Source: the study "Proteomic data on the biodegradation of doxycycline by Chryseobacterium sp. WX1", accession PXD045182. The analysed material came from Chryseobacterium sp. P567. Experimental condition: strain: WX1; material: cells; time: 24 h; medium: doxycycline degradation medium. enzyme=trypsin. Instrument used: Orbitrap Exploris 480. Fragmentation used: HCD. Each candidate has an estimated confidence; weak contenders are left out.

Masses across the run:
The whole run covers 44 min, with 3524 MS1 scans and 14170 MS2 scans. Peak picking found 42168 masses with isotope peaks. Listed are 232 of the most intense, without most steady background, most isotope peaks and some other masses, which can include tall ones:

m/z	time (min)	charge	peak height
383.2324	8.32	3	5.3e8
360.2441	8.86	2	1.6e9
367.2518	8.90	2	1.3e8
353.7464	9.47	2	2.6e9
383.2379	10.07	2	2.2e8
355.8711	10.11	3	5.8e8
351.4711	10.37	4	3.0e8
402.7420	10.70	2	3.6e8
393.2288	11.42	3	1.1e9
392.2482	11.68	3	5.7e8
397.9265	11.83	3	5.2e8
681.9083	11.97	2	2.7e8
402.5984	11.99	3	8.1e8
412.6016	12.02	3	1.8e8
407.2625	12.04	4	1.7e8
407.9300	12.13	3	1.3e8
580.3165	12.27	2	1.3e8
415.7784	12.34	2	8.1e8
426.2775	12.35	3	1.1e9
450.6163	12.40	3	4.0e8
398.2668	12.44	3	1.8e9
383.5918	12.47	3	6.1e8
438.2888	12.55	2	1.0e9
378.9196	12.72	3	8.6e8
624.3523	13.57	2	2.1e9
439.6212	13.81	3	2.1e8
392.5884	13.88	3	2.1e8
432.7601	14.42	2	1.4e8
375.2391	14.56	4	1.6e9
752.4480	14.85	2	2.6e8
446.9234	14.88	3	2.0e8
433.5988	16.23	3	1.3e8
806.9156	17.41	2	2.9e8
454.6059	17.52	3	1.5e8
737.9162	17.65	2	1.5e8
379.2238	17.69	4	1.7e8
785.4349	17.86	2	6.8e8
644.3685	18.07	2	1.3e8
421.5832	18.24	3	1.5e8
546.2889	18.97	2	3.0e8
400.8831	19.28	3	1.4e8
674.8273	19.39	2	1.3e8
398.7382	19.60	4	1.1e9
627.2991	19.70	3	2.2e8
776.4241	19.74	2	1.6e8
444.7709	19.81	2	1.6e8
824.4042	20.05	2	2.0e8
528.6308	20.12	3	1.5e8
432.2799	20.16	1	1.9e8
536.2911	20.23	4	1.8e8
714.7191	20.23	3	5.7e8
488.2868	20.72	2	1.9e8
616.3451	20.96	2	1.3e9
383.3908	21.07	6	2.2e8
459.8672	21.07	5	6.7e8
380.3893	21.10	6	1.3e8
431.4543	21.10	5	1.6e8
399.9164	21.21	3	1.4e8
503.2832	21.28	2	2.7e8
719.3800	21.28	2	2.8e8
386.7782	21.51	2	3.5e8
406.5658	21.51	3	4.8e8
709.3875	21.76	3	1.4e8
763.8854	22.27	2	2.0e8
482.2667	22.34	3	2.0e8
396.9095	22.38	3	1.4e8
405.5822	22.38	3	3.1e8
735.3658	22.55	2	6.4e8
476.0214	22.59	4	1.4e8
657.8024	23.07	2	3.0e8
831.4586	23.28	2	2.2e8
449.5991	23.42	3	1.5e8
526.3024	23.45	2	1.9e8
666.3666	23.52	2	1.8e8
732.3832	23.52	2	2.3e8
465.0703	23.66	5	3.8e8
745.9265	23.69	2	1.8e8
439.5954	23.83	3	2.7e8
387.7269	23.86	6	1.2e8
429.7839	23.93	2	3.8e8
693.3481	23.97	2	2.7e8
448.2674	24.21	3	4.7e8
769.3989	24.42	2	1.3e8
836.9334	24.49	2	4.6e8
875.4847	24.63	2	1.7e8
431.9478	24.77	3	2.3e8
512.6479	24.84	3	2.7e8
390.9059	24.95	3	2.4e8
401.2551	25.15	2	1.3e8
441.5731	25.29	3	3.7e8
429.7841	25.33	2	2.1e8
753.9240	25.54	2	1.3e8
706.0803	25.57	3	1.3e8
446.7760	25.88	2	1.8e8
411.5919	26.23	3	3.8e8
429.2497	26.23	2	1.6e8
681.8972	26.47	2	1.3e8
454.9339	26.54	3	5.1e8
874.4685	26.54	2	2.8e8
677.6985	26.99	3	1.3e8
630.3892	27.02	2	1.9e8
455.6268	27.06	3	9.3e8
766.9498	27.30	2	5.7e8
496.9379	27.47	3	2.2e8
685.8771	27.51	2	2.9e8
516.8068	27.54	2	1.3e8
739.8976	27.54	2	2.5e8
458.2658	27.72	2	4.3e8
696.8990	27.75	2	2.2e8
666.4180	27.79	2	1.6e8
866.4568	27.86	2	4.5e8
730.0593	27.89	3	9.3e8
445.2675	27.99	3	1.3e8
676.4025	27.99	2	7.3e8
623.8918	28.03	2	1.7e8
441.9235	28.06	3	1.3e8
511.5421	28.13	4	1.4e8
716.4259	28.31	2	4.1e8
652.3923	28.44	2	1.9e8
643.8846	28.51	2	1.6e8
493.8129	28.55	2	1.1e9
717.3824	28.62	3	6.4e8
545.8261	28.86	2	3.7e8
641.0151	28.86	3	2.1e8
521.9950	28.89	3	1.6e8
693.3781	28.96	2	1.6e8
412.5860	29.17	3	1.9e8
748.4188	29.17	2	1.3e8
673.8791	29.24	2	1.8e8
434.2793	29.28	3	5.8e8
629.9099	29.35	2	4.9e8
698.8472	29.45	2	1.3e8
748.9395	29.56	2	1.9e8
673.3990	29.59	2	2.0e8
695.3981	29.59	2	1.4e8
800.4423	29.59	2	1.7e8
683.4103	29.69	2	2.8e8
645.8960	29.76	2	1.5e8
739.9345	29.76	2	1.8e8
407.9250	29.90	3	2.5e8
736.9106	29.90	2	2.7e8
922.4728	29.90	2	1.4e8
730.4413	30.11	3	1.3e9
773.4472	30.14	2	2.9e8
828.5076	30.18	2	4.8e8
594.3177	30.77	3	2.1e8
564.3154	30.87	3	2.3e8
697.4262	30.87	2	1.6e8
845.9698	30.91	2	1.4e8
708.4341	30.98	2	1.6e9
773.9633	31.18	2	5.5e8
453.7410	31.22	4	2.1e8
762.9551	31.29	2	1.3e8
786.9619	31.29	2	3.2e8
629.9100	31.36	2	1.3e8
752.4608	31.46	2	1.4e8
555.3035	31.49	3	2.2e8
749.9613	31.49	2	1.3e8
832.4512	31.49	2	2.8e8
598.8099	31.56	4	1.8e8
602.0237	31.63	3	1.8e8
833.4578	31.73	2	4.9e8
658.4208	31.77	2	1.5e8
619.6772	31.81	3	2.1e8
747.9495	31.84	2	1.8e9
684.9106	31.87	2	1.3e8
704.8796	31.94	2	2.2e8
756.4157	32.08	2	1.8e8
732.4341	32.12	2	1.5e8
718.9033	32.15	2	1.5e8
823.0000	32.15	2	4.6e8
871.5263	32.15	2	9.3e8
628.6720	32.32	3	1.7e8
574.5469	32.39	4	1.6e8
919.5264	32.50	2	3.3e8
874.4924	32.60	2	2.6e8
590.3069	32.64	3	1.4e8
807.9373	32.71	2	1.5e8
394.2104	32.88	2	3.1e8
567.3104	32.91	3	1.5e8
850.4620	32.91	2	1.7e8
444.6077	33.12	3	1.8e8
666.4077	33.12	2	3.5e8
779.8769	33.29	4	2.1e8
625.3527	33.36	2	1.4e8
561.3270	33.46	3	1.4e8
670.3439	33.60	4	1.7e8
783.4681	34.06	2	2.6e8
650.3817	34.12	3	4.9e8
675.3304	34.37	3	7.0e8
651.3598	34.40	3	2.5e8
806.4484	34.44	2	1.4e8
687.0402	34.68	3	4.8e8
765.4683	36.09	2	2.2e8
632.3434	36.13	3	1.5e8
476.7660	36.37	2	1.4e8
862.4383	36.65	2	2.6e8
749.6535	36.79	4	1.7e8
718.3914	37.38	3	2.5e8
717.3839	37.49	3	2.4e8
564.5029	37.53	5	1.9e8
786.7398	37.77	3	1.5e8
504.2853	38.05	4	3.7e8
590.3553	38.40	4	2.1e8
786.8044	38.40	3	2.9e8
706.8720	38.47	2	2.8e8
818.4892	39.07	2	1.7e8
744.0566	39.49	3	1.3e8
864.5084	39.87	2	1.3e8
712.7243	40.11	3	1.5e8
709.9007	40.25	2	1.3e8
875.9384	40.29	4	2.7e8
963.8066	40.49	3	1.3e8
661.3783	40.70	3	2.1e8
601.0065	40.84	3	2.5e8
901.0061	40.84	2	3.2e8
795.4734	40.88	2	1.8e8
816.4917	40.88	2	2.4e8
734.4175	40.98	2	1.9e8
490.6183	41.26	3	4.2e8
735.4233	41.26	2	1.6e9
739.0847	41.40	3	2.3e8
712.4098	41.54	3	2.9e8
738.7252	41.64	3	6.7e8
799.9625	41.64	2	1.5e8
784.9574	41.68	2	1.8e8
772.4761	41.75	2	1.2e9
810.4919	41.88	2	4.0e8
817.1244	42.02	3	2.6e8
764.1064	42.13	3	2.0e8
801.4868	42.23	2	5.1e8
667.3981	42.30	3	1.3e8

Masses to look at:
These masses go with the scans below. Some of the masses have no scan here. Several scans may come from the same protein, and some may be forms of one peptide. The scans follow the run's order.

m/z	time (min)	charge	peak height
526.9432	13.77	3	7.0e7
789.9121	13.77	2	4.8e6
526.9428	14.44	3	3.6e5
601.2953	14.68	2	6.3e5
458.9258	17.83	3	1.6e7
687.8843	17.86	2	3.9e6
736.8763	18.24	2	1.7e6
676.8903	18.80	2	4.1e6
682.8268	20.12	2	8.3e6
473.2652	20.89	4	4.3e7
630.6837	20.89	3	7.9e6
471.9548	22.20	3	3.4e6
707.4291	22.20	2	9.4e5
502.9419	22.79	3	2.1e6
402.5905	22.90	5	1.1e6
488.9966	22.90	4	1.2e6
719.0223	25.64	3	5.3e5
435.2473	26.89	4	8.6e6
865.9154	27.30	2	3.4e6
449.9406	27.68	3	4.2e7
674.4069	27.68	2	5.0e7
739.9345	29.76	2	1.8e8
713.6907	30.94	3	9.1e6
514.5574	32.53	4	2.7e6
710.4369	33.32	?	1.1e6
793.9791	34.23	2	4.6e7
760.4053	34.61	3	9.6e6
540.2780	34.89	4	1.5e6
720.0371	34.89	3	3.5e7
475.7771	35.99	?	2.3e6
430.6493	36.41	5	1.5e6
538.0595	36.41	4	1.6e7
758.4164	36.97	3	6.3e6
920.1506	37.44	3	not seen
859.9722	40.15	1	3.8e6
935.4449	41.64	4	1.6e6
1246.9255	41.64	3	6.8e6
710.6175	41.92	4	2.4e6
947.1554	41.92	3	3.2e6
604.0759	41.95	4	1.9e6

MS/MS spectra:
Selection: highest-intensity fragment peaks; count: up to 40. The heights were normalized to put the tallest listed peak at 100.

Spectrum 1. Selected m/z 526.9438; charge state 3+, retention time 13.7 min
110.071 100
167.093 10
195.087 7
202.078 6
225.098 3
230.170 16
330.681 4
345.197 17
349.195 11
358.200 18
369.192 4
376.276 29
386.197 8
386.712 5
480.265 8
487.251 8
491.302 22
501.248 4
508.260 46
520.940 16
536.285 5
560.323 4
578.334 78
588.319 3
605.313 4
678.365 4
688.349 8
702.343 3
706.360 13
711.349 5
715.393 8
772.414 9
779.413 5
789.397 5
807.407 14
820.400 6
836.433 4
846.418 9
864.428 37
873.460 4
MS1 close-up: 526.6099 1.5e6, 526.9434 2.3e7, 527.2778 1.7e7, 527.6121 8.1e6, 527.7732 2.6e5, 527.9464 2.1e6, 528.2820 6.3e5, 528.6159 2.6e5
Call: [TMT6plex]-DYPTTGHSDK[TMT6plex], 99%
Matched peaks: Imm-H at 110.071, internal GH-CO at 167.093, internal GH at 195.087, internal HS at 225.098, whole tag at 230.170, b1 at 345.197, y4-H2O 2+ at 349.195, y4 2+ at 358.200, y1 at 376.276, y5 2+ at 386.712, a2 at 480.265, y2 at 491.302, b7 2+ at 501.248, b2 at 508.260, precursor-H2O 3+ at 520.940, y8 2+ at 536.285, y3-H2O at 560.323, y3 at 578.334, b3 at 605.313, a4 at 678.365, b4-H2O at 688.349, b4 at 706.360, y4 at 715.393, y5 at 772.414, a5 at 779.413, b5-H2O at 789.397, b5 at 807.407, a6 at 836.433, b6-H2O at 846.418, b6 at 864.428, y6 at 873.460

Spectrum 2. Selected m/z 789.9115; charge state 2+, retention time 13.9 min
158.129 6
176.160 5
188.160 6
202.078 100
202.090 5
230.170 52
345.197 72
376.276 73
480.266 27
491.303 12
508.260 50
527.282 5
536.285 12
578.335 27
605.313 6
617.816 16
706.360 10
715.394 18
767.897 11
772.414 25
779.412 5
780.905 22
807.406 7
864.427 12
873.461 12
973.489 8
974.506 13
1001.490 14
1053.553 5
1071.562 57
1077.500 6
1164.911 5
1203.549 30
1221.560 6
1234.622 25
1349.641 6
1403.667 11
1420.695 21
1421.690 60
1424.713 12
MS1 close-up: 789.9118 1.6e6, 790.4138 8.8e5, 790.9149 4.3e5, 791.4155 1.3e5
The same neutral mass as scan 1, at another charge and at about the same time. Shared peaks include scan 1's b6, y1, y2, y3, y4, y5, y6 and y8 2+.
Call: [TMT6plex]-DYPTTGHSDK[TMT6plex], 99%
Matched peaks: whole tag at 230.170, b1 at 345.197, y1 at 376.276, a2 at 480.266, y2 at 491.303, b2 at 508.260, y8-H2O 2+ at 527.282, y8 2+ at 536.285, y3 at 578.335, b3 at 605.313, y9 2+ at 617.816, b4 at 706.360, y4 at 715.394, y5 at 772.414, a5 at 779.412, precursor-H2O 2+ at 780.905, b5 at 807.406, b6 at 864.427, y6 at 873.461, a7 at 973.489, y7 at 974.506, b7 at 1001.490, y8-H2O at 1053.553, y8 at 1071.562, b9 at 1203.549, y9 at 1234.622

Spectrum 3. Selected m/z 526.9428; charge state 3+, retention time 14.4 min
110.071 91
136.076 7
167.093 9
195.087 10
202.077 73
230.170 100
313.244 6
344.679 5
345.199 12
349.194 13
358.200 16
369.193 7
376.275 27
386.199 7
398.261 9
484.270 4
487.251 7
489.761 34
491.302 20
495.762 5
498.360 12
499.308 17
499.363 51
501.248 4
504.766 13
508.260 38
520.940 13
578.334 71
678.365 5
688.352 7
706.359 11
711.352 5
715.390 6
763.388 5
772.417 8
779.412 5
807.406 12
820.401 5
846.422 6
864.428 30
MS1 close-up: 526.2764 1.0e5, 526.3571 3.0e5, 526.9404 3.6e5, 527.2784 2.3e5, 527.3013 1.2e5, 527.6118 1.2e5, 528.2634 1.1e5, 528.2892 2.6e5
The same neutral mass as scan 2, at another charge. Shared peaks include that scan's b4, b5, b6, y1, y2, y3, y4 and y5.
Call: [TMT6plex]-DYPTTGHSDK[TMT6plex], 99%
Matched peaks: Imm-H at 110.071, Imm-Y at 136.076, internal GH-CO at 167.093, internal GH at 195.087, whole tag at 230.170, b1 at 345.199, y4-H2O 2+ at 349.194, y4 2+ at 358.200, y1 at 376.275, y2 at 491.302, b7 2+ at 501.248, b2 at 508.260, precursor-H2O 3+ at 520.940, y3 at 578.334, a4 at 678.365, b4-H2O at 688.352, b4 at 706.359, y4 at 715.390, y5 at 772.417, a5 at 779.412, b5 at 807.406, b6-H2O at 846.422, b6 at 864.428

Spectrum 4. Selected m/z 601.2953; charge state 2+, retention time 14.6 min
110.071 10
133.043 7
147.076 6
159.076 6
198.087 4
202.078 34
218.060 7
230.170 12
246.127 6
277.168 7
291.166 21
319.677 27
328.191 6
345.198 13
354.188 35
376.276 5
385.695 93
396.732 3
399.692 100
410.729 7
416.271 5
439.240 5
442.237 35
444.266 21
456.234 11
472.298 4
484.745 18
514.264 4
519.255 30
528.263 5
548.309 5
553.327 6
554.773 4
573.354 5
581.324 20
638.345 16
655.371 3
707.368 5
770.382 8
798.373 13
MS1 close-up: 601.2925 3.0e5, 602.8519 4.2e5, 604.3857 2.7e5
Call: [TMT6plex]-DVHGC[Carbamidomethyl]IGSAG, 99%
Matched peaks: Imm-H at 110.071, Imm-C(cam) at 133.043, y2 at 147.076, internal SA at 159.076, internal GC[Carbamidomethyl] at 218.060, whole tag at 230.170, b1 at 345.198, b5 2+ at 399.692, a2 at 416.271, b2 at 444.266, b6 2+ at 456.234, b7 2+ at 484.745, b8-H2O 2+ at 519.255, b8 2+ at 528.263, a3 at 553.327, b9-H2O 2+ at 554.773, b3 at 581.324, b4 at 638.345, a5 at 770.382, b5 at 798.373

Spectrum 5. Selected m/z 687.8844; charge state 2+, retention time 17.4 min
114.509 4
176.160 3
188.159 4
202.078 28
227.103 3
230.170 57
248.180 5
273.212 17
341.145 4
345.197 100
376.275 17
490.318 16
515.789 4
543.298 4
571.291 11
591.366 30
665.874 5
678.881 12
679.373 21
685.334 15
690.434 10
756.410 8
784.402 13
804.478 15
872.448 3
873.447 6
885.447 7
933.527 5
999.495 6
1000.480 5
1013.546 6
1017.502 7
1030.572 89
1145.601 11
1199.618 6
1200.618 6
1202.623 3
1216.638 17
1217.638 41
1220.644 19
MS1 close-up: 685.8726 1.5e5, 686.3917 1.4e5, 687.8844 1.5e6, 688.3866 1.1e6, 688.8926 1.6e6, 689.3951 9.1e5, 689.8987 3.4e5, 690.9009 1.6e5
Call: [TMT6plex]-DPENVTNK[TMT6plex], 99%
Matched peaks: internal PE at 227.103, whole tag at 230.170, internal PEN at 341.145, b1 at 345.197, y1 at 376.275, y2 at 490.318, y7 2+ at 515.789, a3 at 543.298, b3 at 571.291, y3 at 591.366, precursor-H2O 2+ at 678.881, precursor-NH3 2+ at 679.373, b4 at 685.334, y4 at 690.434, a5 at 756.410, b5 at 784.402, y5 at 804.478, b6 at 885.447, y6 at 933.527, b7 at 999.495, y7-NH3 at 1013.546, y7 at 1030.572

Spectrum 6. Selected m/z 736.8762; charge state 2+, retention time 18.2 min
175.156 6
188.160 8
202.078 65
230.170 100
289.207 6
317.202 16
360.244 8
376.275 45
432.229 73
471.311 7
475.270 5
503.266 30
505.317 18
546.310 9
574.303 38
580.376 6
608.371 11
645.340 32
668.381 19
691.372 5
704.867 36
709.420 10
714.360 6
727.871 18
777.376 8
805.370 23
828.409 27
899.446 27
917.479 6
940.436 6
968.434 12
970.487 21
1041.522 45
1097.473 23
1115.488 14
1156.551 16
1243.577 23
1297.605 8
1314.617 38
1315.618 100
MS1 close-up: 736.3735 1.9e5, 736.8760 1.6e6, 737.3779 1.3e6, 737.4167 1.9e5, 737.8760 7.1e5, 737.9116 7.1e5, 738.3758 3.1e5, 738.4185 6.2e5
Call: [TMT6plex]-SDAAAC[Carbamidomethyl]YEK[TMT6plex], 99%
Matched peaks: whole tag at 230.170, a1 at 289.207, b1 at 317.202, y1 at 376.275, b2 at 432.229, a3 at 475.270, b3 at 503.266, y2 at 505.317, a4 at 546.310, b4 at 574.303, b5 at 645.340, y3 at 668.381, precursor-H2O 2+ at 727.871, a6 at 777.376, b6 at 805.370, y4 at 828.409, y5 at 899.446, a7 at 940.436, b7 at 968.434, y6 at 970.487, y7 at 1041.522, b8 at 1097.473, y8 at 1156.551

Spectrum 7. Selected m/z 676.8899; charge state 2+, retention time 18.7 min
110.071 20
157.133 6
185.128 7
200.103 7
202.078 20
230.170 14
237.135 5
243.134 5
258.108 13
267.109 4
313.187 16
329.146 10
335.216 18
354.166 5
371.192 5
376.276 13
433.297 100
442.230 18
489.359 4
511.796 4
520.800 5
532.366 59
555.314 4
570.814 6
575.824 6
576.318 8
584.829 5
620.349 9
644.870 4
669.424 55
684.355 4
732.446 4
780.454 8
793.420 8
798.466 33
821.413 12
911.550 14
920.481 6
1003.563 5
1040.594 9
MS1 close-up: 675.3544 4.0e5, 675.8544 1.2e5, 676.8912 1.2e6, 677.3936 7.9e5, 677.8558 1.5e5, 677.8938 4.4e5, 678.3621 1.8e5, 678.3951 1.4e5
Call: LAQELEHVGK[TMT6plex], 99%
Matched peaks: Imm-H at 110.071, a2 at 157.133, b2 at 185.128, internal AQ at 200.103, whole tag at 230.170, internal HV at 237.135, internal EL at 243.134, internal QE at 258.108, internal EH at 267.109, b3 at 313.187, internal AQE at 329.146, internal QEL at 371.192, y1 at 376.276, y2 at 433.297, b4 at 442.230, y7-H2O 2+ at 511.796, y7 2+ at 520.800, y3 at 532.366, b5 at 555.314, y8-H2O 2+ at 575.824, y8-NH3 2+ at 576.318, y8 2+ at 584.829, y9 2+ at 620.349, y4 at 669.424, b6 at 684.355, y5-H2O at 780.454, a7 at 793.420, y5 at 798.466, b7 at 821.413, y6 at 911.550, b8 at 920.481, y7 at 1040.594

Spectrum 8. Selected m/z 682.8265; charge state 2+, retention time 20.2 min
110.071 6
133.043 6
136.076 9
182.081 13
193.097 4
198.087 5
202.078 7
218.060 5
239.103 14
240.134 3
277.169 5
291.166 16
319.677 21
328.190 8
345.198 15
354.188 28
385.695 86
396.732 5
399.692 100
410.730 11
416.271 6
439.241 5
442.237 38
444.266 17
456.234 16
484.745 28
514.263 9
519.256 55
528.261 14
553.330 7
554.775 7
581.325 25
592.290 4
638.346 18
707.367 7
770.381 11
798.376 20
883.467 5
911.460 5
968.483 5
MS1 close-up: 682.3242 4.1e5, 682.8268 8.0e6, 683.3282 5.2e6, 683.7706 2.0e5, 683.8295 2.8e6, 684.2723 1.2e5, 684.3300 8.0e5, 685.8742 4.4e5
Against scan 4, the neutral mass is about 163.06 Da heavier. Recurring here: scan 4's b2, b3, b4, b5, b5 2+, b6 2+, b7 2+ and b8 2+.
Call: [TMT6plex]-DVHGC[Carbamidomethyl]IGSAGY, 99%
Matched peaks: Imm-H at 110.071, Imm-C(cam) at 133.043, Imm-Y at 136.076, y1 at 182.081, internal GC[Carbamidomethyl] at 218.060, y2 at 239.103, b1 at 345.198, b5 2+ at 399.692, a2 at 416.271, b2 at 444.266, b6 2+ at 456.234, b7 2+ at 484.745, b8-H2O 2+ at 519.256, b8 2+ at 528.261, a3 at 553.330, b9-H2O 2+ at 554.775, b3 at 581.325, b10 2+ at 592.290, b4 at 638.346, a5 at 770.381, b5 at 798.376, a6 at 883.467, b6 at 911.460, b7 at 968.483

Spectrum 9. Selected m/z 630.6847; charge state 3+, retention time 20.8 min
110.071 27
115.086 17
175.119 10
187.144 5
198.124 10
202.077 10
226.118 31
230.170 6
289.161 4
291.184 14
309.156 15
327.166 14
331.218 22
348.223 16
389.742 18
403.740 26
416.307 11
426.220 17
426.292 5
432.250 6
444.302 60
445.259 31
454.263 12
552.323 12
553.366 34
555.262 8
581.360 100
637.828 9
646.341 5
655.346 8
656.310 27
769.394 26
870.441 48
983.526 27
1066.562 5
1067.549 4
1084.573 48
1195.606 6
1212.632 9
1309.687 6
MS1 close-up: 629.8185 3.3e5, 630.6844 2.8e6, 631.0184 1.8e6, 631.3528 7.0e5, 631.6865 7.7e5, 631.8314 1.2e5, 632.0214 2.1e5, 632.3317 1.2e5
Call: [TMT6plex]-TIHPQTLTLTEHNR, 99%
Matched peaks: Imm-H at 110.071, y1 at 175.119, internal PQ-CO at 198.124, internal PQ at 226.118, whole tag at 230.170, y2 at 289.161, b3 2+ at 291.184, internal PQT-H2O at 309.156, internal PQT at 327.166, b1 at 331.218, b5 2+ at 403.740, a2 at 416.307, y3 at 426.220, b2-H2O at 426.292, b2 at 444.302, b6-H2O 2+ at 445.259, b6 2+ at 454.263, b8-H2O 2+ at 552.323, a3 at 553.366, y4 at 555.262, b3 at 581.360, y11-H2O 2+ at 646.341, y11 2+ at 655.346, y5 at 656.310, y6 at 769.394, y7 at 870.441, y8 at 983.526, y9-H2O at 1066.562, y9-NH3 at 1067.549, y9 at 1084.573, y10-NH3 at 1195.606, y10 at 1212.632, y11 at 1309.687

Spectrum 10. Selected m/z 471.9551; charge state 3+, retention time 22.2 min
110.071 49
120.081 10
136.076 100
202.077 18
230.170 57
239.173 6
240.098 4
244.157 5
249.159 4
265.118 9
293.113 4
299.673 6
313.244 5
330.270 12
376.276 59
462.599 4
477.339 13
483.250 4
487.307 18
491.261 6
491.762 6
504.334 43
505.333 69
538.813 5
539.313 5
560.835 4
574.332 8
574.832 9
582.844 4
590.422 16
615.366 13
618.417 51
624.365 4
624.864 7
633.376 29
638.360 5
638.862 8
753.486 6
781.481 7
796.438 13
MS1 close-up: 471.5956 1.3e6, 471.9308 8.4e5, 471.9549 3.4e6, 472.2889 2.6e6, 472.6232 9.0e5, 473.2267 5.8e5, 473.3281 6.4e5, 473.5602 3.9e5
Call: K[TMT6plex]FLYEQK[TMT6plex], 85%; or other, 15%
Matched peaks: Imm-F at 120.081, Imm-Y at 136.076, whole tag at 230.170, y2-NH3 2+ at 244.157, internal YE-CO at 265.118, internal YE at 293.113, a1 at 330.270, y1 at 376.276, a2 at 477.339, y2-NH3 at 487.307, y2 at 504.334, b2 at 505.333, a3 at 590.422, y3-H2O at 615.366, b3 at 618.417, y3 at 633.376, a4 at 753.486, b4 at 781.481, y4 at 796.438

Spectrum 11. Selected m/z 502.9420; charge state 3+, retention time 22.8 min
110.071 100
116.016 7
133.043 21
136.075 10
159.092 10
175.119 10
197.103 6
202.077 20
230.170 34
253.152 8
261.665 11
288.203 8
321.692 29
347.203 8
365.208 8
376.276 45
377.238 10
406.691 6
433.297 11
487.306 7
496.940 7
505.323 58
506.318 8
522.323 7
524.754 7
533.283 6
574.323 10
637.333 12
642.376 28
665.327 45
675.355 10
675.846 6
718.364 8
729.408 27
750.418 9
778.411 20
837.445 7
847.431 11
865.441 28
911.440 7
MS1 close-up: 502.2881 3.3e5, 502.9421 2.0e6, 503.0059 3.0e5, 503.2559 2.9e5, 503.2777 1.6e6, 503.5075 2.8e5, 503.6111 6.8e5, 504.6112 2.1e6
Call: [TMT6plex]-FQC[Carbamidomethyl]LSHEK[TMT6plex], 99%
Matched peaks: Imm-H at 110.071, Imm-C(cam) at 133.043, whole tag at 230.170, y3 2+ at 321.692, y4 2+ at 365.208, y1 at 376.276, b1 at 377.238, y2-H2O at 487.306, precursor-H2O 3+ at 496.940, y2 at 505.323, a3 at 637.333, y3 at 642.376, b3 at 665.327, y4 at 729.408, a4 at 750.418, b4 at 778.411, a5 at 837.445, b5-H2O at 847.431, b5 at 865.441

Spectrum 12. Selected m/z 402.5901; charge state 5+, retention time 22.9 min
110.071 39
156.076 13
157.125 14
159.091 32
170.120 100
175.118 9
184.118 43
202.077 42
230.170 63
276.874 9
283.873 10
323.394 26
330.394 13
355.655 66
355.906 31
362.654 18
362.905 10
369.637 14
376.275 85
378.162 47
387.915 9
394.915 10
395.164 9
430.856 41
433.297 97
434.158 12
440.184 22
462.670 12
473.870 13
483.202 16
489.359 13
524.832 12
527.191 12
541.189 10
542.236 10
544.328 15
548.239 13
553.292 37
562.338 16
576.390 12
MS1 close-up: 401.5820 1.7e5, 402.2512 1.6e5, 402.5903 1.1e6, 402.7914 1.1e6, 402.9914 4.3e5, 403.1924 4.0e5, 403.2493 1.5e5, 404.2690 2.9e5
Call: [TMT6plex]-HGEVC[Carbamidomethyl]PANWEEGK[TMT6plex] + a calcium ion in place of two protons (+37.947 Da) (site open), 40%; or other, 60%
Matched peaks: Imm-H at 110.071, Imm-W at 159.091, b1 2+ at 184.118, whole tag at 230.170, y1 at 376.275, y2 at 433.297, y7-NH3 2+ at 542.236, y3-H2O at 544.328, b3 at 553.292, y3 at 562.338

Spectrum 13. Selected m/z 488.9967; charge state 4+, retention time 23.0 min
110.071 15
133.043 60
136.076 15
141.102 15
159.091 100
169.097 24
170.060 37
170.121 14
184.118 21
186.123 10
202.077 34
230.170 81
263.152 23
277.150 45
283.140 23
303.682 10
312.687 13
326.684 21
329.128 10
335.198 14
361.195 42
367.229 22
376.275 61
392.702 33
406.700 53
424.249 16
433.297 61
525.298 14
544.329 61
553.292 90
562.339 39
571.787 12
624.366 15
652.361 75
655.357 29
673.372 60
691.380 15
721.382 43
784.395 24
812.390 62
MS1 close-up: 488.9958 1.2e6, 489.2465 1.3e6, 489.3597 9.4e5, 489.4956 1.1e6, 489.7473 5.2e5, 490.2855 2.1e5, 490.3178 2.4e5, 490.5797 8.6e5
Call: unknown

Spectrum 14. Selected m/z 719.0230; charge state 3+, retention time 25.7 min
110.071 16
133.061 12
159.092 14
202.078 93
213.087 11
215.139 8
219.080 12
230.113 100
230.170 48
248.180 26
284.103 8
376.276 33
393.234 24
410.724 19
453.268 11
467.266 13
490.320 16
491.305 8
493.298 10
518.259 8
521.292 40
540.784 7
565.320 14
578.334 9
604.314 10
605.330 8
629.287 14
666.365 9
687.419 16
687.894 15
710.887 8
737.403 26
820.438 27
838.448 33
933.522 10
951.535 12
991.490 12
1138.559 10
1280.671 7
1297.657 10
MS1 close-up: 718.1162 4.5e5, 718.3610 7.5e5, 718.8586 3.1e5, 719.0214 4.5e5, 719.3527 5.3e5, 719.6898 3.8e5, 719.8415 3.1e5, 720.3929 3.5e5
Call: [TMT6plex]-TAYTATIM[Oxidation]AGAPTSGSAQPN, 90%
Matched peaks: y1 at 133.061, y2-NH3 at 213.087, y2 at 230.113, whole tag at 230.170, b3 at 565.320, b4 at 666.365, b5 at 737.403, b6-H2O at 820.438, b6 at 838.448, b7-H2O at 933.522, b7 at 951.535, b11 at 1297.657

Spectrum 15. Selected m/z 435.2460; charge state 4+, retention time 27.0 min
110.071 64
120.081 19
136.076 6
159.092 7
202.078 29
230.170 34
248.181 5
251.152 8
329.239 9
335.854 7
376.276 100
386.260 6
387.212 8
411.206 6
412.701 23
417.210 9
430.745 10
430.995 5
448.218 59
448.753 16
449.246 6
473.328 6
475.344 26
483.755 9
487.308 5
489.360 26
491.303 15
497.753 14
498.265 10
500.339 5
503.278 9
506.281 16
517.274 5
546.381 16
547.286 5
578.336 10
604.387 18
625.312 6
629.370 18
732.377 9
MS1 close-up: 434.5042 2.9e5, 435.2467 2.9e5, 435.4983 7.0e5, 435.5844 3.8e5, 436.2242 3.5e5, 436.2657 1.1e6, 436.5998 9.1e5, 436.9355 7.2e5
Call: [TMT6plex]-RDFTFHTDLK[TMT6plex], 65%; or other, 35%
Matched peaks: Imm-H at 110.071, Imm-F at 120.081, whole tag at 230.170, b2 2+ at 251.152, y1 at 376.276, b8 3+ at 417.210, precursor-H2O 4+ at 430.745, precursor-NH3 4+ at 430.995, y2 at 489.360, b6 2+ at 517.274, y3 at 604.387, b8 2+ at 625.312

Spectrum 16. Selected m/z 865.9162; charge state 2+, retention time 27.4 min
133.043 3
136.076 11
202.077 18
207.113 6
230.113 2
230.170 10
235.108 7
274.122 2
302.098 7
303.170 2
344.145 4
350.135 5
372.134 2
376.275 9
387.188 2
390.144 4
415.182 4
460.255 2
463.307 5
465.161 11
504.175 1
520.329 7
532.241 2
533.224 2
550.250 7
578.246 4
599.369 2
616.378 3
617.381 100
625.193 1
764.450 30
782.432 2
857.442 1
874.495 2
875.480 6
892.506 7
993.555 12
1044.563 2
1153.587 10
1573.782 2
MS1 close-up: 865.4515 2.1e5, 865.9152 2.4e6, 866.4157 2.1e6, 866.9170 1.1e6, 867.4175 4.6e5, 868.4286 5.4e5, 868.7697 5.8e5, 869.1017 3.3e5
Call: YADDLC[Carbamidomethyl]TQFPGSK[TMT6plex], 99%
Matched peaks: Imm-C(cam) at 133.043, Imm-Y at 136.076, a2 at 207.113, internal TQ at 230.113, whole tag at 230.170, b2 at 235.108, internal LC[Carbamidomethyl] at 274.122, internal ADD at 302.098, internal DDL at 344.145, b3 at 350.135, internal C[Carbamidomethyl]TQ-H2O at 372.134, y1 at 376.275, internal C[Carbamidomethyl]TQ at 390.144, internal ADDL at 415.182, y2 at 463.307, b4 at 465.161, internal DDLC[Carbamidomethyl] at 504.175, y3 at 520.329, a5 at 550.250, b5 at 578.246, y4-H2O at 599.369, y4 at 617.381, y5 at 764.450, y6-H2O at 874.495, y6-NH3 at 875.480, y6 at 892.506, y7 at 993.555, y8 at 1153.587

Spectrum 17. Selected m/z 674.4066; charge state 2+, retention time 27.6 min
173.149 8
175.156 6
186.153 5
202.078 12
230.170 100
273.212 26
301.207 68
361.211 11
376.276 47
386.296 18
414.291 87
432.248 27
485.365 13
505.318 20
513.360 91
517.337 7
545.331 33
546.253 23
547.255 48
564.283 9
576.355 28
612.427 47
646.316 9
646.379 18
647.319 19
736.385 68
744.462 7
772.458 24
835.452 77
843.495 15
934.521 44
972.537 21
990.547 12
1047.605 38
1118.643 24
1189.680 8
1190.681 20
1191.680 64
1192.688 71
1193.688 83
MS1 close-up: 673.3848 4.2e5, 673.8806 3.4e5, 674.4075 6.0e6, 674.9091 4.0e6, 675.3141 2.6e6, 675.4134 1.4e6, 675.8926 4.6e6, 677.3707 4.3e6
Call: [TMT6plex]-ALVVC[Carbamidomethyl]AEK[TMT6plex], 99%
Matched peaks: whole tag at 230.170, a1 at 273.212, b1 at 301.207, y1 at 376.276, a2 at 386.296, b2 at 414.291, a3 at 485.365, y2 at 505.318, b3 at 513.360, y3 at 576.355, b4 at 612.427, y4 at 736.385, a5 at 744.462, b5 at 772.458, y5 at 835.452, b6 at 843.495, y6 at 934.521, b7 at 972.537, y7 at 1047.605

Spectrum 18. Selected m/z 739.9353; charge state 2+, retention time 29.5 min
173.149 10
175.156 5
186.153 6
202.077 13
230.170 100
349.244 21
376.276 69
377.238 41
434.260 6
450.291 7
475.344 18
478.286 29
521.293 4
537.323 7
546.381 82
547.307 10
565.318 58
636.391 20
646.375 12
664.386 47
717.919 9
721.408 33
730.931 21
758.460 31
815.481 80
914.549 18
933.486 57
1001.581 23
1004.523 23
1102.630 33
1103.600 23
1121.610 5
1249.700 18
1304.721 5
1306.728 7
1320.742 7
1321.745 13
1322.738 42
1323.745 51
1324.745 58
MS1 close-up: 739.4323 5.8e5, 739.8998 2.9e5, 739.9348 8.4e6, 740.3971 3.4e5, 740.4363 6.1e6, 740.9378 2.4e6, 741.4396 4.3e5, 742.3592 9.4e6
Call: [TMT6plex]-FTSVGPDAVK[TMT6plex], 99%
Matched peaks: whole tag at 230.170, a1 at 349.244, y1 at 376.276, b1 at 377.238, a2 at 450.291, y2 at 475.344, b2 at 478.286, a3 at 537.323, y3 at 546.381, b3-H2O at 547.307, b3 at 565.318, a4 at 636.391, b4-H2O at 646.375, b4 at 664.386, b5 at 721.408, precursor-H2O 2+ at 730.931, y5 at 758.460, y6 at 815.481, y7 at 914.549, b7 at 933.486, y8 at 1001.581, b8 at 1004.523, y9 at 1102.630, b9 at 1103.600

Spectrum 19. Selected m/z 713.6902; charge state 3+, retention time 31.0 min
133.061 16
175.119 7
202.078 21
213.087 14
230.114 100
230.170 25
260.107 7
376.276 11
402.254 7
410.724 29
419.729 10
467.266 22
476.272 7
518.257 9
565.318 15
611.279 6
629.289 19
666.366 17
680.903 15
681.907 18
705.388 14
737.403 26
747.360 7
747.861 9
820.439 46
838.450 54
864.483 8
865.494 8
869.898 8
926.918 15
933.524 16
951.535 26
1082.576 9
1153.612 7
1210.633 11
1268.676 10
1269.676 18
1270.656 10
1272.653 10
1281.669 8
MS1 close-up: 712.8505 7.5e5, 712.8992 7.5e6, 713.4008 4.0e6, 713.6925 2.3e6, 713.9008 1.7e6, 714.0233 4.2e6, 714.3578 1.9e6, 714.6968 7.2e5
Relative to scan 14, this peptide measures about 16.00 Da lighter. The peaks in common include scan 14's b3, b4, b5, b6, b7, y1 and y2. Moved by the same mass: scan 14's b11 to 1281.669.
Call: [TMT6plex]-TAYTATIMAGAPTSGSAQPN, 99%
Matched peaks: y1 at 133.061, y2-NH3 at 213.087, y2 at 230.114, whole tag at 230.170, internal MAG at 260.107, b2 at 402.254, b3 at 565.318, b4 at 666.366, b5 at 737.403, b6-H2O at 820.439, b6 at 838.450, b7-H2O at 933.524, b7 at 951.535, b8 at 1082.576, b9 at 1153.612, b10 at 1210.633, b11 at 1281.669

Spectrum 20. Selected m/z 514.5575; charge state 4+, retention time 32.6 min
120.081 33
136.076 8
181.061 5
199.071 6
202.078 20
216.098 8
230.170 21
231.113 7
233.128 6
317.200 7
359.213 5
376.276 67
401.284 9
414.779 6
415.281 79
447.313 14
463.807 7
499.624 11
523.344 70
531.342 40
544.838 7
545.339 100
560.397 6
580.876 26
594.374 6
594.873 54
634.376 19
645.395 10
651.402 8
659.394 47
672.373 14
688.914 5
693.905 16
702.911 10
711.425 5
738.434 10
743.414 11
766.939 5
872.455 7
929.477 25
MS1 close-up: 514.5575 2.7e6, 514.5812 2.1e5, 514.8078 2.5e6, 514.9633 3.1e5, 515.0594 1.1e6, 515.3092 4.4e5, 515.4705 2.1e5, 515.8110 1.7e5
Call: [TMT6plex]-ELK[TMT6plex]PYVESQFK[TMT6plex], 99%
Matched peaks: Imm-F at 120.081, Imm-Y at 136.076, internal SQ at 216.098, whole tag at 230.170, b1 at 359.213, y1 at 376.276, b3 2+ at 415.281, b4 2+ at 463.807, y2 at 523.344, b5 2+ at 545.339, b6 2+ at 594.873, y3-NH3 at 634.376, y3 at 651.402, b7 2+ at 659.394, b8-H2O 2+ at 693.905, b8 2+ at 702.911, y4 at 738.434, b9 2+ at 766.939

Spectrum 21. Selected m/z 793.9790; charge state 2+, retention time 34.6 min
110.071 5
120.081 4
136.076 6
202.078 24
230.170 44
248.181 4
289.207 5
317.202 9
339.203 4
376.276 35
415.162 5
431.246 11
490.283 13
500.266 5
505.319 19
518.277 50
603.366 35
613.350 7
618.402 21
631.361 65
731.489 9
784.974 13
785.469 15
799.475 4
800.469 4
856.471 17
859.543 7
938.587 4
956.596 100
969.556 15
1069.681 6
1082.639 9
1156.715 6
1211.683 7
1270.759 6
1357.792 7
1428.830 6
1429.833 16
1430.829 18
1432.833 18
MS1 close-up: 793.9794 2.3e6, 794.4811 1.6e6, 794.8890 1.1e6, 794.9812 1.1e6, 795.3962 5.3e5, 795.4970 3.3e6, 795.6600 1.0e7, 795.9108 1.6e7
Call: [TMT6plex]-SNSLPGAILEK[TMT6plex], 99%
Matched peaks: whole tag at 230.170, a1 at 289.207, b1 at 317.202, internal LPGA at 339.203, y1 at 376.276, b2 at 431.246, a3 at 490.283, b3-H2O at 500.266, y2 at 505.319, b3 at 518.277, a4 at 603.366, b4-H2O at 613.350, y3 at 618.402, b4 at 631.361, y4 at 731.489, precursor-H2O 2+ at 784.974, precursor-NH3 2+ at 785.469, b7 at 856.471, y6 at 859.543, y7-H2O at 938.587, y7 at 956.596, b8 at 969.556, y8 at 1069.681, b9 at 1082.639, y9 at 1156.715, b10 at 1211.683, y10 at 1270.759

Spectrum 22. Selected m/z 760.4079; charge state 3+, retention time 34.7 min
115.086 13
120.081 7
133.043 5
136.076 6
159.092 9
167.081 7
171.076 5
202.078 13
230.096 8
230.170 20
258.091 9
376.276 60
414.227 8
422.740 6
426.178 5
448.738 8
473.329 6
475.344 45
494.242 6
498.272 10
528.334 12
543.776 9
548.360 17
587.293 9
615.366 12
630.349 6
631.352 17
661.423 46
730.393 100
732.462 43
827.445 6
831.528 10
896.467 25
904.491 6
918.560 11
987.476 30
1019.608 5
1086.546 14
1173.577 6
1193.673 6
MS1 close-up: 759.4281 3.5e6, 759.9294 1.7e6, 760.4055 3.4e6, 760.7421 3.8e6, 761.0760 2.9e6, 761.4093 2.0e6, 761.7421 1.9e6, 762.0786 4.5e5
Call: [TMT6plex]-AGGISDPC[Carbamidomethyl]VSSTSVAWVK[TMT6plex], 99%
Matched peaks: Imm-C(cam) at 133.043, Imm-W at 159.092, internal PC[Carbamidomethyl]-CO at 230.096, whole tag at 230.170, internal PC[Carbamidomethyl] at 258.091, y1 at 376.276, y2 at 475.344, b4 at 528.334, b5 at 615.366, y3 at 661.423, b6 at 730.393, y4 at 732.462, b7 at 827.445, y5 at 831.528, y6 at 918.560, b8 at 987.476, y7 at 1019.608, b9 at 1086.546, b10 at 1173.577, y9 at 1193.673

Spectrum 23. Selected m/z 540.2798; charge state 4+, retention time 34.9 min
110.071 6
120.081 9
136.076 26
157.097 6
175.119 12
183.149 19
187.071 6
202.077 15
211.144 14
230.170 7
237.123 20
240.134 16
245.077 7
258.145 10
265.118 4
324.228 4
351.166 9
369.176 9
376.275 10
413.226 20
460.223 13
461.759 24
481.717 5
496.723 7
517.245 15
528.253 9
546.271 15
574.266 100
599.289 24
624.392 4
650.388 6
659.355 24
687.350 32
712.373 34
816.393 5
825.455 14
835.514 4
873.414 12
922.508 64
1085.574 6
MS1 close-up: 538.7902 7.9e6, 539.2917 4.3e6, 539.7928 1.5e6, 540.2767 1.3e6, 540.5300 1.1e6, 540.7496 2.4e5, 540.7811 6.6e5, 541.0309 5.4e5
Call: [TMT6plex]-DN[Deamidated]GGIEGVTYPLLADTHR, 98%
Matched peaks: Imm-H at 110.071, Imm-Y at 136.076, internal GV at 157.097, y1 at 175.119, internal PL-CO at 183.149, internal EG at 187.071, internal PL at 211.144, whole tag at 230.170, internal TY-CO at 237.123, internal GVT-H2O at 240.134, internal GVT at 258.145, internal TY at 265.118, internal PLL at 324.228, y3 at 413.226, b2 at 460.223, y8 2+ at 461.759, b3 at 517.245, y4 at 528.253, a4 at 546.271, b4 at 574.266, y5 at 599.289, a5 at 659.355, b5 at 687.350, y6 at 712.373, b6 at 816.393, y7 at 825.455, b7 at 873.414, y8 at 922.508, y9 at 1085.574

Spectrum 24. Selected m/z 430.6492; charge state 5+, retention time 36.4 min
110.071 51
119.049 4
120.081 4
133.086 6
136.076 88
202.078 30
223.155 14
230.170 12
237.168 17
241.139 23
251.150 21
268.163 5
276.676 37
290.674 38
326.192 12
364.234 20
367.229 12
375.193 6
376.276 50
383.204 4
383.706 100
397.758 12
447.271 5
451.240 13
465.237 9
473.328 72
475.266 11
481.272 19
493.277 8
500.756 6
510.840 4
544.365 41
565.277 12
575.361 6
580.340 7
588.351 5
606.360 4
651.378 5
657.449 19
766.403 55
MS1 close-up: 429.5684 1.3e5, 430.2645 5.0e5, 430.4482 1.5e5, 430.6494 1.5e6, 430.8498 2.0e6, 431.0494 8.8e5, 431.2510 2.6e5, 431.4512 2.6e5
Call: [TMT6plex]-HNVADYAELLHIAPK[TMT6plex], 99%
Matched peaks: Imm-H at 110.071, Imm-Y at 136.076, internal LH-CO at 223.155, whole tag at 230.170, y2 2+ at 237.168, b2 2+ at 241.139, internal LH at 251.150, b3 2+ at 290.674, b4 2+ at 326.192, internal LLH at 364.234, b1 at 367.229, b5-NH3 2+ at 375.193, y1 at 376.276, b5 2+ at 383.706, y5 2+ at 397.758, b6 2+ at 465.237, y2 at 473.328, b2 at 481.272, internal ELLH at 493.277, b7 2+ at 500.756, y7 2+ at 510.840, y3 at 544.365, b8 2+ at 565.277, y8 2+ at 575.361, b3 at 580.340, b4 at 651.378, y4 at 657.449, b5 at 766.403

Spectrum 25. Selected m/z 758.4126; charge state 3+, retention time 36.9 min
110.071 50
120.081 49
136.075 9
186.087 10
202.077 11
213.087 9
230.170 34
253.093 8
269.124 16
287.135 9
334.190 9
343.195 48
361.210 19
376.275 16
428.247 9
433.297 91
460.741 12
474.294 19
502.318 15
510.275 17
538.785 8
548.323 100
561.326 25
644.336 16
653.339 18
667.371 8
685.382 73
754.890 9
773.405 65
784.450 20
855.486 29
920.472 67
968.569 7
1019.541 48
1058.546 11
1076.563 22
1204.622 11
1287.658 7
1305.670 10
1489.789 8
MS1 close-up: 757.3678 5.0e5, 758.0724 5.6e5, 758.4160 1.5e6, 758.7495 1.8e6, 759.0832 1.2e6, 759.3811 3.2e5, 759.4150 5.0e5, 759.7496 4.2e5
Call: [TMT6plex]-MK[TMT6plex]SYTANRN[Deamidated]EENK[TMT6plex], 15%; or [TMT6plex]-MK[TMT6plex]SYTAN[Deamidated]RNEENK[TMT6plex], 15%; or [TMT6plex]-MK[TMT6plex]SYTANRNEEN[Deamidated]K[TMT6plex], 10%; or other, 60%
Too few site-determining ions to place the modification firmly.
Matched peaks for the leading candidate: Imm-Y at 136.075, whole tag at 230.170, b1 at 361.210, y1 at 376.275, y6 2+ at 510.275, y9-H2O 2+ at 644.336, y9 2+ at 653.339, b4 at 968.569, y6 at 1019.541, y8 at 1204.622, y9-H2O at 1287.658, y9 at 1305.670

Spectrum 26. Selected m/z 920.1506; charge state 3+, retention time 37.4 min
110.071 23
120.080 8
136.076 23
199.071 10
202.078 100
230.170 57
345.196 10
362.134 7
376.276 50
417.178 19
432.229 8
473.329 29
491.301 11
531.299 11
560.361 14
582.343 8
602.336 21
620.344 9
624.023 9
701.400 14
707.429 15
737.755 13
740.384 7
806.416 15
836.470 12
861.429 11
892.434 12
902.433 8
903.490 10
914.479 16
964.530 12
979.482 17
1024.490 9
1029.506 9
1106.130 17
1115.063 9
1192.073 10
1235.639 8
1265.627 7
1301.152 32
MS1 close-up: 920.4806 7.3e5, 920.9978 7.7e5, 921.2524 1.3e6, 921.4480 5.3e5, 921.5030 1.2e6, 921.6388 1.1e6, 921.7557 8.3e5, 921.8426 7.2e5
Call: [TMT6plex]-DSVAVC[Carbamidomethyl]YLAEEEK[TMT6plex]WEDK[TMT6plex], 90%
Matched peaks: Imm-Y at 136.076, whole tag at 230.170, b1 at 345.196, y1 at 376.276, b2 at 432.229, y2 at 491.301, b3 at 531.299, y5 2+ at 582.343, b4 at 602.336, y3 at 620.344, b5 at 701.400, y4 at 806.416, b6 at 861.429, precursor-NH3 3+ at 914.479, b7 at 1024.490, y12 2+ at 1029.506, b16 2+ at 1192.073

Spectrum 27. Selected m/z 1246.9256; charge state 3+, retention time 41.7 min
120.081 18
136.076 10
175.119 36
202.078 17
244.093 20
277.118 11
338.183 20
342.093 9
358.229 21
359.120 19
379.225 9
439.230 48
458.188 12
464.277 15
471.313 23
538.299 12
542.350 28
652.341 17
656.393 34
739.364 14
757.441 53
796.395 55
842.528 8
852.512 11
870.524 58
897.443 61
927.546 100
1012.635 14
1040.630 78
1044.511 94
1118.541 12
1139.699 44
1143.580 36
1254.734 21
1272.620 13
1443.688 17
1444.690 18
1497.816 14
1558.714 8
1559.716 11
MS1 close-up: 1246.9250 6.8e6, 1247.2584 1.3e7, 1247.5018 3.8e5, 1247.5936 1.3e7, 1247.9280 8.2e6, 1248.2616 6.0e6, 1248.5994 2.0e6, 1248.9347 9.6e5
Call: [TMT6plex]-QLANTLGIVDQDFEYDEDGNEVFTGSNVTYR, 99%
Matched peaks: Imm-F at 120.081, Imm-Y at 136.076, y1 at 175.119, internal DQ at 244.093, internal FE at 277.118, y2 at 338.183, b1 at 358.229, internal DQD at 359.120, y3 at 439.230, internal VDQD at 458.188, b2 at 471.313, y4 at 538.299, b3 at 542.350, y5 at 652.341, b4 at 656.393, b5 at 757.441, y7 at 796.395, a6 at 842.528, b6-H2O at 852.512, b6 at 870.524, y8 at 897.443, b7 at 927.546, a8 at 1012.635, b8 at 1040.630, y9 at 1044.511, b9 at 1139.699, y10 at 1143.580, b10 at 1254.734, y11 at 1272.620, y13 at 1443.688, y13 13C at 1444.690, b12 at 1497.816, y14 at 1558.714, y14 13C at 1559.716

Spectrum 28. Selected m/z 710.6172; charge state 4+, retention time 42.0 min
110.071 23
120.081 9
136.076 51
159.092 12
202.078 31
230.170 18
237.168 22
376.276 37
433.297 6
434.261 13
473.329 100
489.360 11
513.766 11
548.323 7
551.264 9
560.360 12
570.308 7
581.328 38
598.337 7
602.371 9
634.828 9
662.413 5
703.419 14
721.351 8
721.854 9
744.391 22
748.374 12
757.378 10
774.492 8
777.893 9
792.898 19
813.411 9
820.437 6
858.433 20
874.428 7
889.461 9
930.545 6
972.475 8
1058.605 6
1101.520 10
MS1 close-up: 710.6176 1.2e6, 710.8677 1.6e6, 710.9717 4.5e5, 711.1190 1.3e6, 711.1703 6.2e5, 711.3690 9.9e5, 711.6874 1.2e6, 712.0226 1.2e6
Call: [TMT6plex]-GFFYNNEVMEALHQNLTEPK[TMT6plex], 99%
Matched peaks: Imm-H at 110.071, Imm-F at 120.081, Imm-Y at 136.076, whole tag at 230.170, y2 2+ at 237.168, y1 at 376.276, b2 at 434.261, y2 at 473.329, b3 at 581.328, y8 2+ at 598.337, y3 at 602.371, y4 at 703.419, b4 at 744.391, y12 2+ at 820.437, b5 at 858.433, y6 at 930.545, b6 at 972.475, y7 at 1058.605, b7 at 1101.520

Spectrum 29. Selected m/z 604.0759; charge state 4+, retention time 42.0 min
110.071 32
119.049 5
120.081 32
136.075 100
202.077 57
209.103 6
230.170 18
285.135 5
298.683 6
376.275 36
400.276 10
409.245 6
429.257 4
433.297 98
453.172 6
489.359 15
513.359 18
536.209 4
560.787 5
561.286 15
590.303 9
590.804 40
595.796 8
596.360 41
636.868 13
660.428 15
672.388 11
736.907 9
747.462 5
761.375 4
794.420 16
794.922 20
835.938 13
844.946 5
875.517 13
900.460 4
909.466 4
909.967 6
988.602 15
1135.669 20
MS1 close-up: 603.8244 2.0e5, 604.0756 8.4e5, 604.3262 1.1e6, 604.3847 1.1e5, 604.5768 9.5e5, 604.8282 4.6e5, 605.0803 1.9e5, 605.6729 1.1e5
Call: [TMT6plex]-GILFSQLFHAEDTEYGK[TMT6plex], 99%
Matched peaks: Imm-H at 110.071, Imm-F at 120.081, Imm-Y at 136.075, internal HA at 209.103, whole tag at 230.170, internal FH at 285.135, y3 2+ at 298.683, y1 at 376.275, b2 at 400.276, y2 at 433.297, internal HAED at 453.172, b3 at 513.359, y3 at 596.360, b9 2+ at 636.868, b4 at 660.428, b10 2+ at 672.388, b11 2+ at 736.907, b5 at 747.462, y11-NH3 2+ at 761.375, b12 2+ at 794.420, b12 2+ 13C at 794.922, b13-H2O 2+ at 835.938, b13 2+ at 844.946, b6 at 875.517, b14-H2O 2+ at 900.460, b14 2+ at 909.466, b14 2+ 13C at 909.967, b7 at 988.602, b8 at 1135.669

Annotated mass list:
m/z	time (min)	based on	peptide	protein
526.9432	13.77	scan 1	[TMT6plex]-DYPTTGHSDK[TMT6plex]	Alpha/beta hydrolase (A0A411DSJ0)
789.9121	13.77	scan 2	[TMT6plex]-DYPTTGHSDK[TMT6plex]	Alpha/beta hydrolase (A0A411DSJ0)
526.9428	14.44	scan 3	[TMT6plex]-DYPTTGHSDK[TMT6plex]	Alpha/beta hydrolase (A0A411DSJ0)
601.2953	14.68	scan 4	[TMT6plex]-DVHGC[Carbamidomethyl]IGSAG	Uncharacterized protein (A0A411DII8)
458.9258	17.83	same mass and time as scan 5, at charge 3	[TMT6plex]-DPENVTNK[TMT6plex]	fabH
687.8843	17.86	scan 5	[TMT6plex]-DPENVTNK[TMT6plex]	fabH
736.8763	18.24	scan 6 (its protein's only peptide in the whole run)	[TMT6plex]-SDAAAC[Carbamidomethyl]YEK[TMT6plex]	Soluble NSF attachment protein, SNAP (A0AAD0YZS7) (rests on one peptide)
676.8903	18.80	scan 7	LAQELEHVGK[TMT6plex]	infC
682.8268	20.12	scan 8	[TMT6plex]-DVHGC[Carbamidomethyl]IGSAGY	Uncharacterized protein (A0A411DII8)
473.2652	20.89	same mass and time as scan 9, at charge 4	[TMT6plex]-TIHPQTLTLTEHNR	DNA mismatch repair protein MutS (A0A411DIY9)
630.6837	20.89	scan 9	[TMT6plex]-TIHPQTLTLTEHNR	DNA mismatch repair protein MutS (A0A411DIY9)
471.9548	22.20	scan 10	K[TMT6plex]FLYEQK[TMT6plex]	infC
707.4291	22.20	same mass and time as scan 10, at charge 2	K[TMT6plex]FLYEQK[TMT6plex]	infC
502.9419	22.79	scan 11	[TMT6plex]-FQC[Carbamidomethyl]LSHEK[TMT6plex]	thrA
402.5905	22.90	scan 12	[TMT6plex]-HGEVC[Carbamidomethyl]PANWEEGK[TMT6plex] with a calcium ion in place of two protons (+37.947 Da) (unlocalised) (only a guess)	Thioredoxin peroxidase (A0A411DT93), if the peptide is right
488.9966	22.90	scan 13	unknown	-
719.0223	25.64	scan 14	[TMT6plex]-TAYTATIM[Oxidation]AGAPTSGSAQPN	Uncharacterized protein (A0AAD0YW11)
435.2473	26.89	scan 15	[TMT6plex]-RDFTFHTDLK[TMT6plex] (uncertain)	a variant or close relative of Alpha/beta hydrolase (A0A411DSJ0), if the peptide is right
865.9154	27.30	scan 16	YADDLC[Carbamidomethyl]TQFPGSK[TMT6plex]	fabH
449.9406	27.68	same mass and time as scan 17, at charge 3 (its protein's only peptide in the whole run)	[TMT6plex]-ALVVC[Carbamidomethyl]AEK[TMT6plex]	Ketoacyl-ACP synthase III (A0A411DMQ1) (rests on one peptide)
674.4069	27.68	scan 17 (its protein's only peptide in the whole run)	[TMT6plex]-ALVVC[Carbamidomethyl]AEK[TMT6plex]	Ketoacyl-ACP synthase III (A0A411DMQ1) (rests on one peptide)
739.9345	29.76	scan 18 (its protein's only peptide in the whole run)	[TMT6plex]-FTSVGPDAVK[TMT6plex]	Aldehyde dehydrogenase (NADP(+)) (A0AAD0YUL6) (rests on one peptide)
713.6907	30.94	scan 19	[TMT6plex]-TAYTATIMAGAPTSGSAQPN	Uncharacterized protein (A0AAD0YW11)
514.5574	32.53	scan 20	[TMT6plex]-ELK[TMT6plex]PYVESQFK[TMT6plex]	Alpha/beta hydrolase (A0A411DSJ0)
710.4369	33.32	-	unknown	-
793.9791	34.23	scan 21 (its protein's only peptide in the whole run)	[TMT6plex]-SNSLPGAILEK[TMT6plex]	Enoyl-CoA hydratase/isomerase family protein (A0A411DSQ5) (rests on one peptide)
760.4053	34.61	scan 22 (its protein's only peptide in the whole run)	[TMT6plex]-AGGISDPC[Carbamidomethyl]VSSTSVAWVK[TMT6plex]	Ferric siderophore ABC transporter substrate-binding protein (A0A411DS07) (rests on one peptide)
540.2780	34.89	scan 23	[TMT6plex]-DN[Deamidated]GGIEGVTYPLLADTHR	Thioredoxin peroxidase (A0A411DT93)
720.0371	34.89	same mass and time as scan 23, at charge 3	[TMT6plex]-DN[Deamidated]GGIEGVTYPLLADTHR	Thioredoxin peroxidase (A0A411DT93)
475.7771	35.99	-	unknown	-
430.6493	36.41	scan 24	[TMT6plex]-HNVADYAELLHIAPK[TMT6plex]	AraC family transcriptional regulator (A0A411DRH3)
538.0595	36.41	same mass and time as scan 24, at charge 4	[TMT6plex]-HNVADYAELLHIAPK[TMT6plex]	AraC family transcriptional regulator (A0A411DRH3)
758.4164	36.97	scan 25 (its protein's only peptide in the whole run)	[TMT6plex]-MK[TMT6plex]SYTANRN[Deamidated]EENK[TMT6plex] (only a guess)	Ferric siderophore ABC transporter substrate-binding protein (A0A411DS07), if the peptide is right (rests on one peptide)
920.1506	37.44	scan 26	[TMT6plex]-DSVAVC[Carbamidomethyl]YLAEEEK[TMT6plex]WEDK[TMT6plex]	RNA methyltransferase (A0A411DTJ9)
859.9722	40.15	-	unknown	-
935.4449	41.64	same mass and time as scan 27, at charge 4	[TMT6plex]-QLANTLGIVDQDFEYDEDGNEVFTGSNVTYR	Thioredoxin peroxidase (A0A411DT93)
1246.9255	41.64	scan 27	[TMT6plex]-QLANTLGIVDQDFEYDEDGNEVFTGSNVTYR	Thioredoxin peroxidase (A0A411DT93)
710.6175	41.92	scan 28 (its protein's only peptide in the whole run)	[TMT6plex]-GFFYNNEVMEALHQNLTEPK[TMT6plex]	Response regulator transcription factor (A0A411DIT1) (rests on one peptide)
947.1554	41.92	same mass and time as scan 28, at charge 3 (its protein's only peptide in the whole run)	[TMT6plex]-GFFYNNEVMEALHQNLTEPK[TMT6plex]	Response regulator transcription factor (A0A411DIT1) (rests on one peptide)
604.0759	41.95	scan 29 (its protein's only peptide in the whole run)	[TMT6plex]-GILFSQLFHAEDTEYGK[TMT6plex]	Uncharacterized protein (A0A1Z3W682) (rests on one peptide)

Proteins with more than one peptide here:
- Scans 1, 2, 3 and 20: 2 peptides of Alpha/beta hydrolase (EU348_20090, A0A411DSJ0, Chryseobacterium indologenes). These scans cover residues 121-130 and 138-148 of its 275 residues. Scan 15 may belong here too.
- Scans 4 and 8: 2 peptides of Uncharacterized protein (EU348_03080, A0A411DII8, Chryseobacterium indologenes). These scans cover residues 30-40 of its 136 residues.
- Scans 5 and 16: 2 peptides of Beta-ketoacyl-[acyl-carrier-protein] synthase III (fabH, A0A411DIT0, Chryseobacterium indologenes). These scans cover residues 195-207 and 217-224 of its 340 residues.
- Scans 7 and 10: 2 peptides of Translation initiation factor IF-3 (infC, A0A1Z3W0L9, Chryseobacterium indologenes). These scans cover residues 78-84 and 154-163 of its 186 residues.
- Scans 23 and 27: 2 peptides of Thioredoxin peroxidase (EU348_21310, A0A411DT93, Chryseobacterium indologenes). These scans cover residues 92-140 of its 210 residues. Scan 12 may belong here too.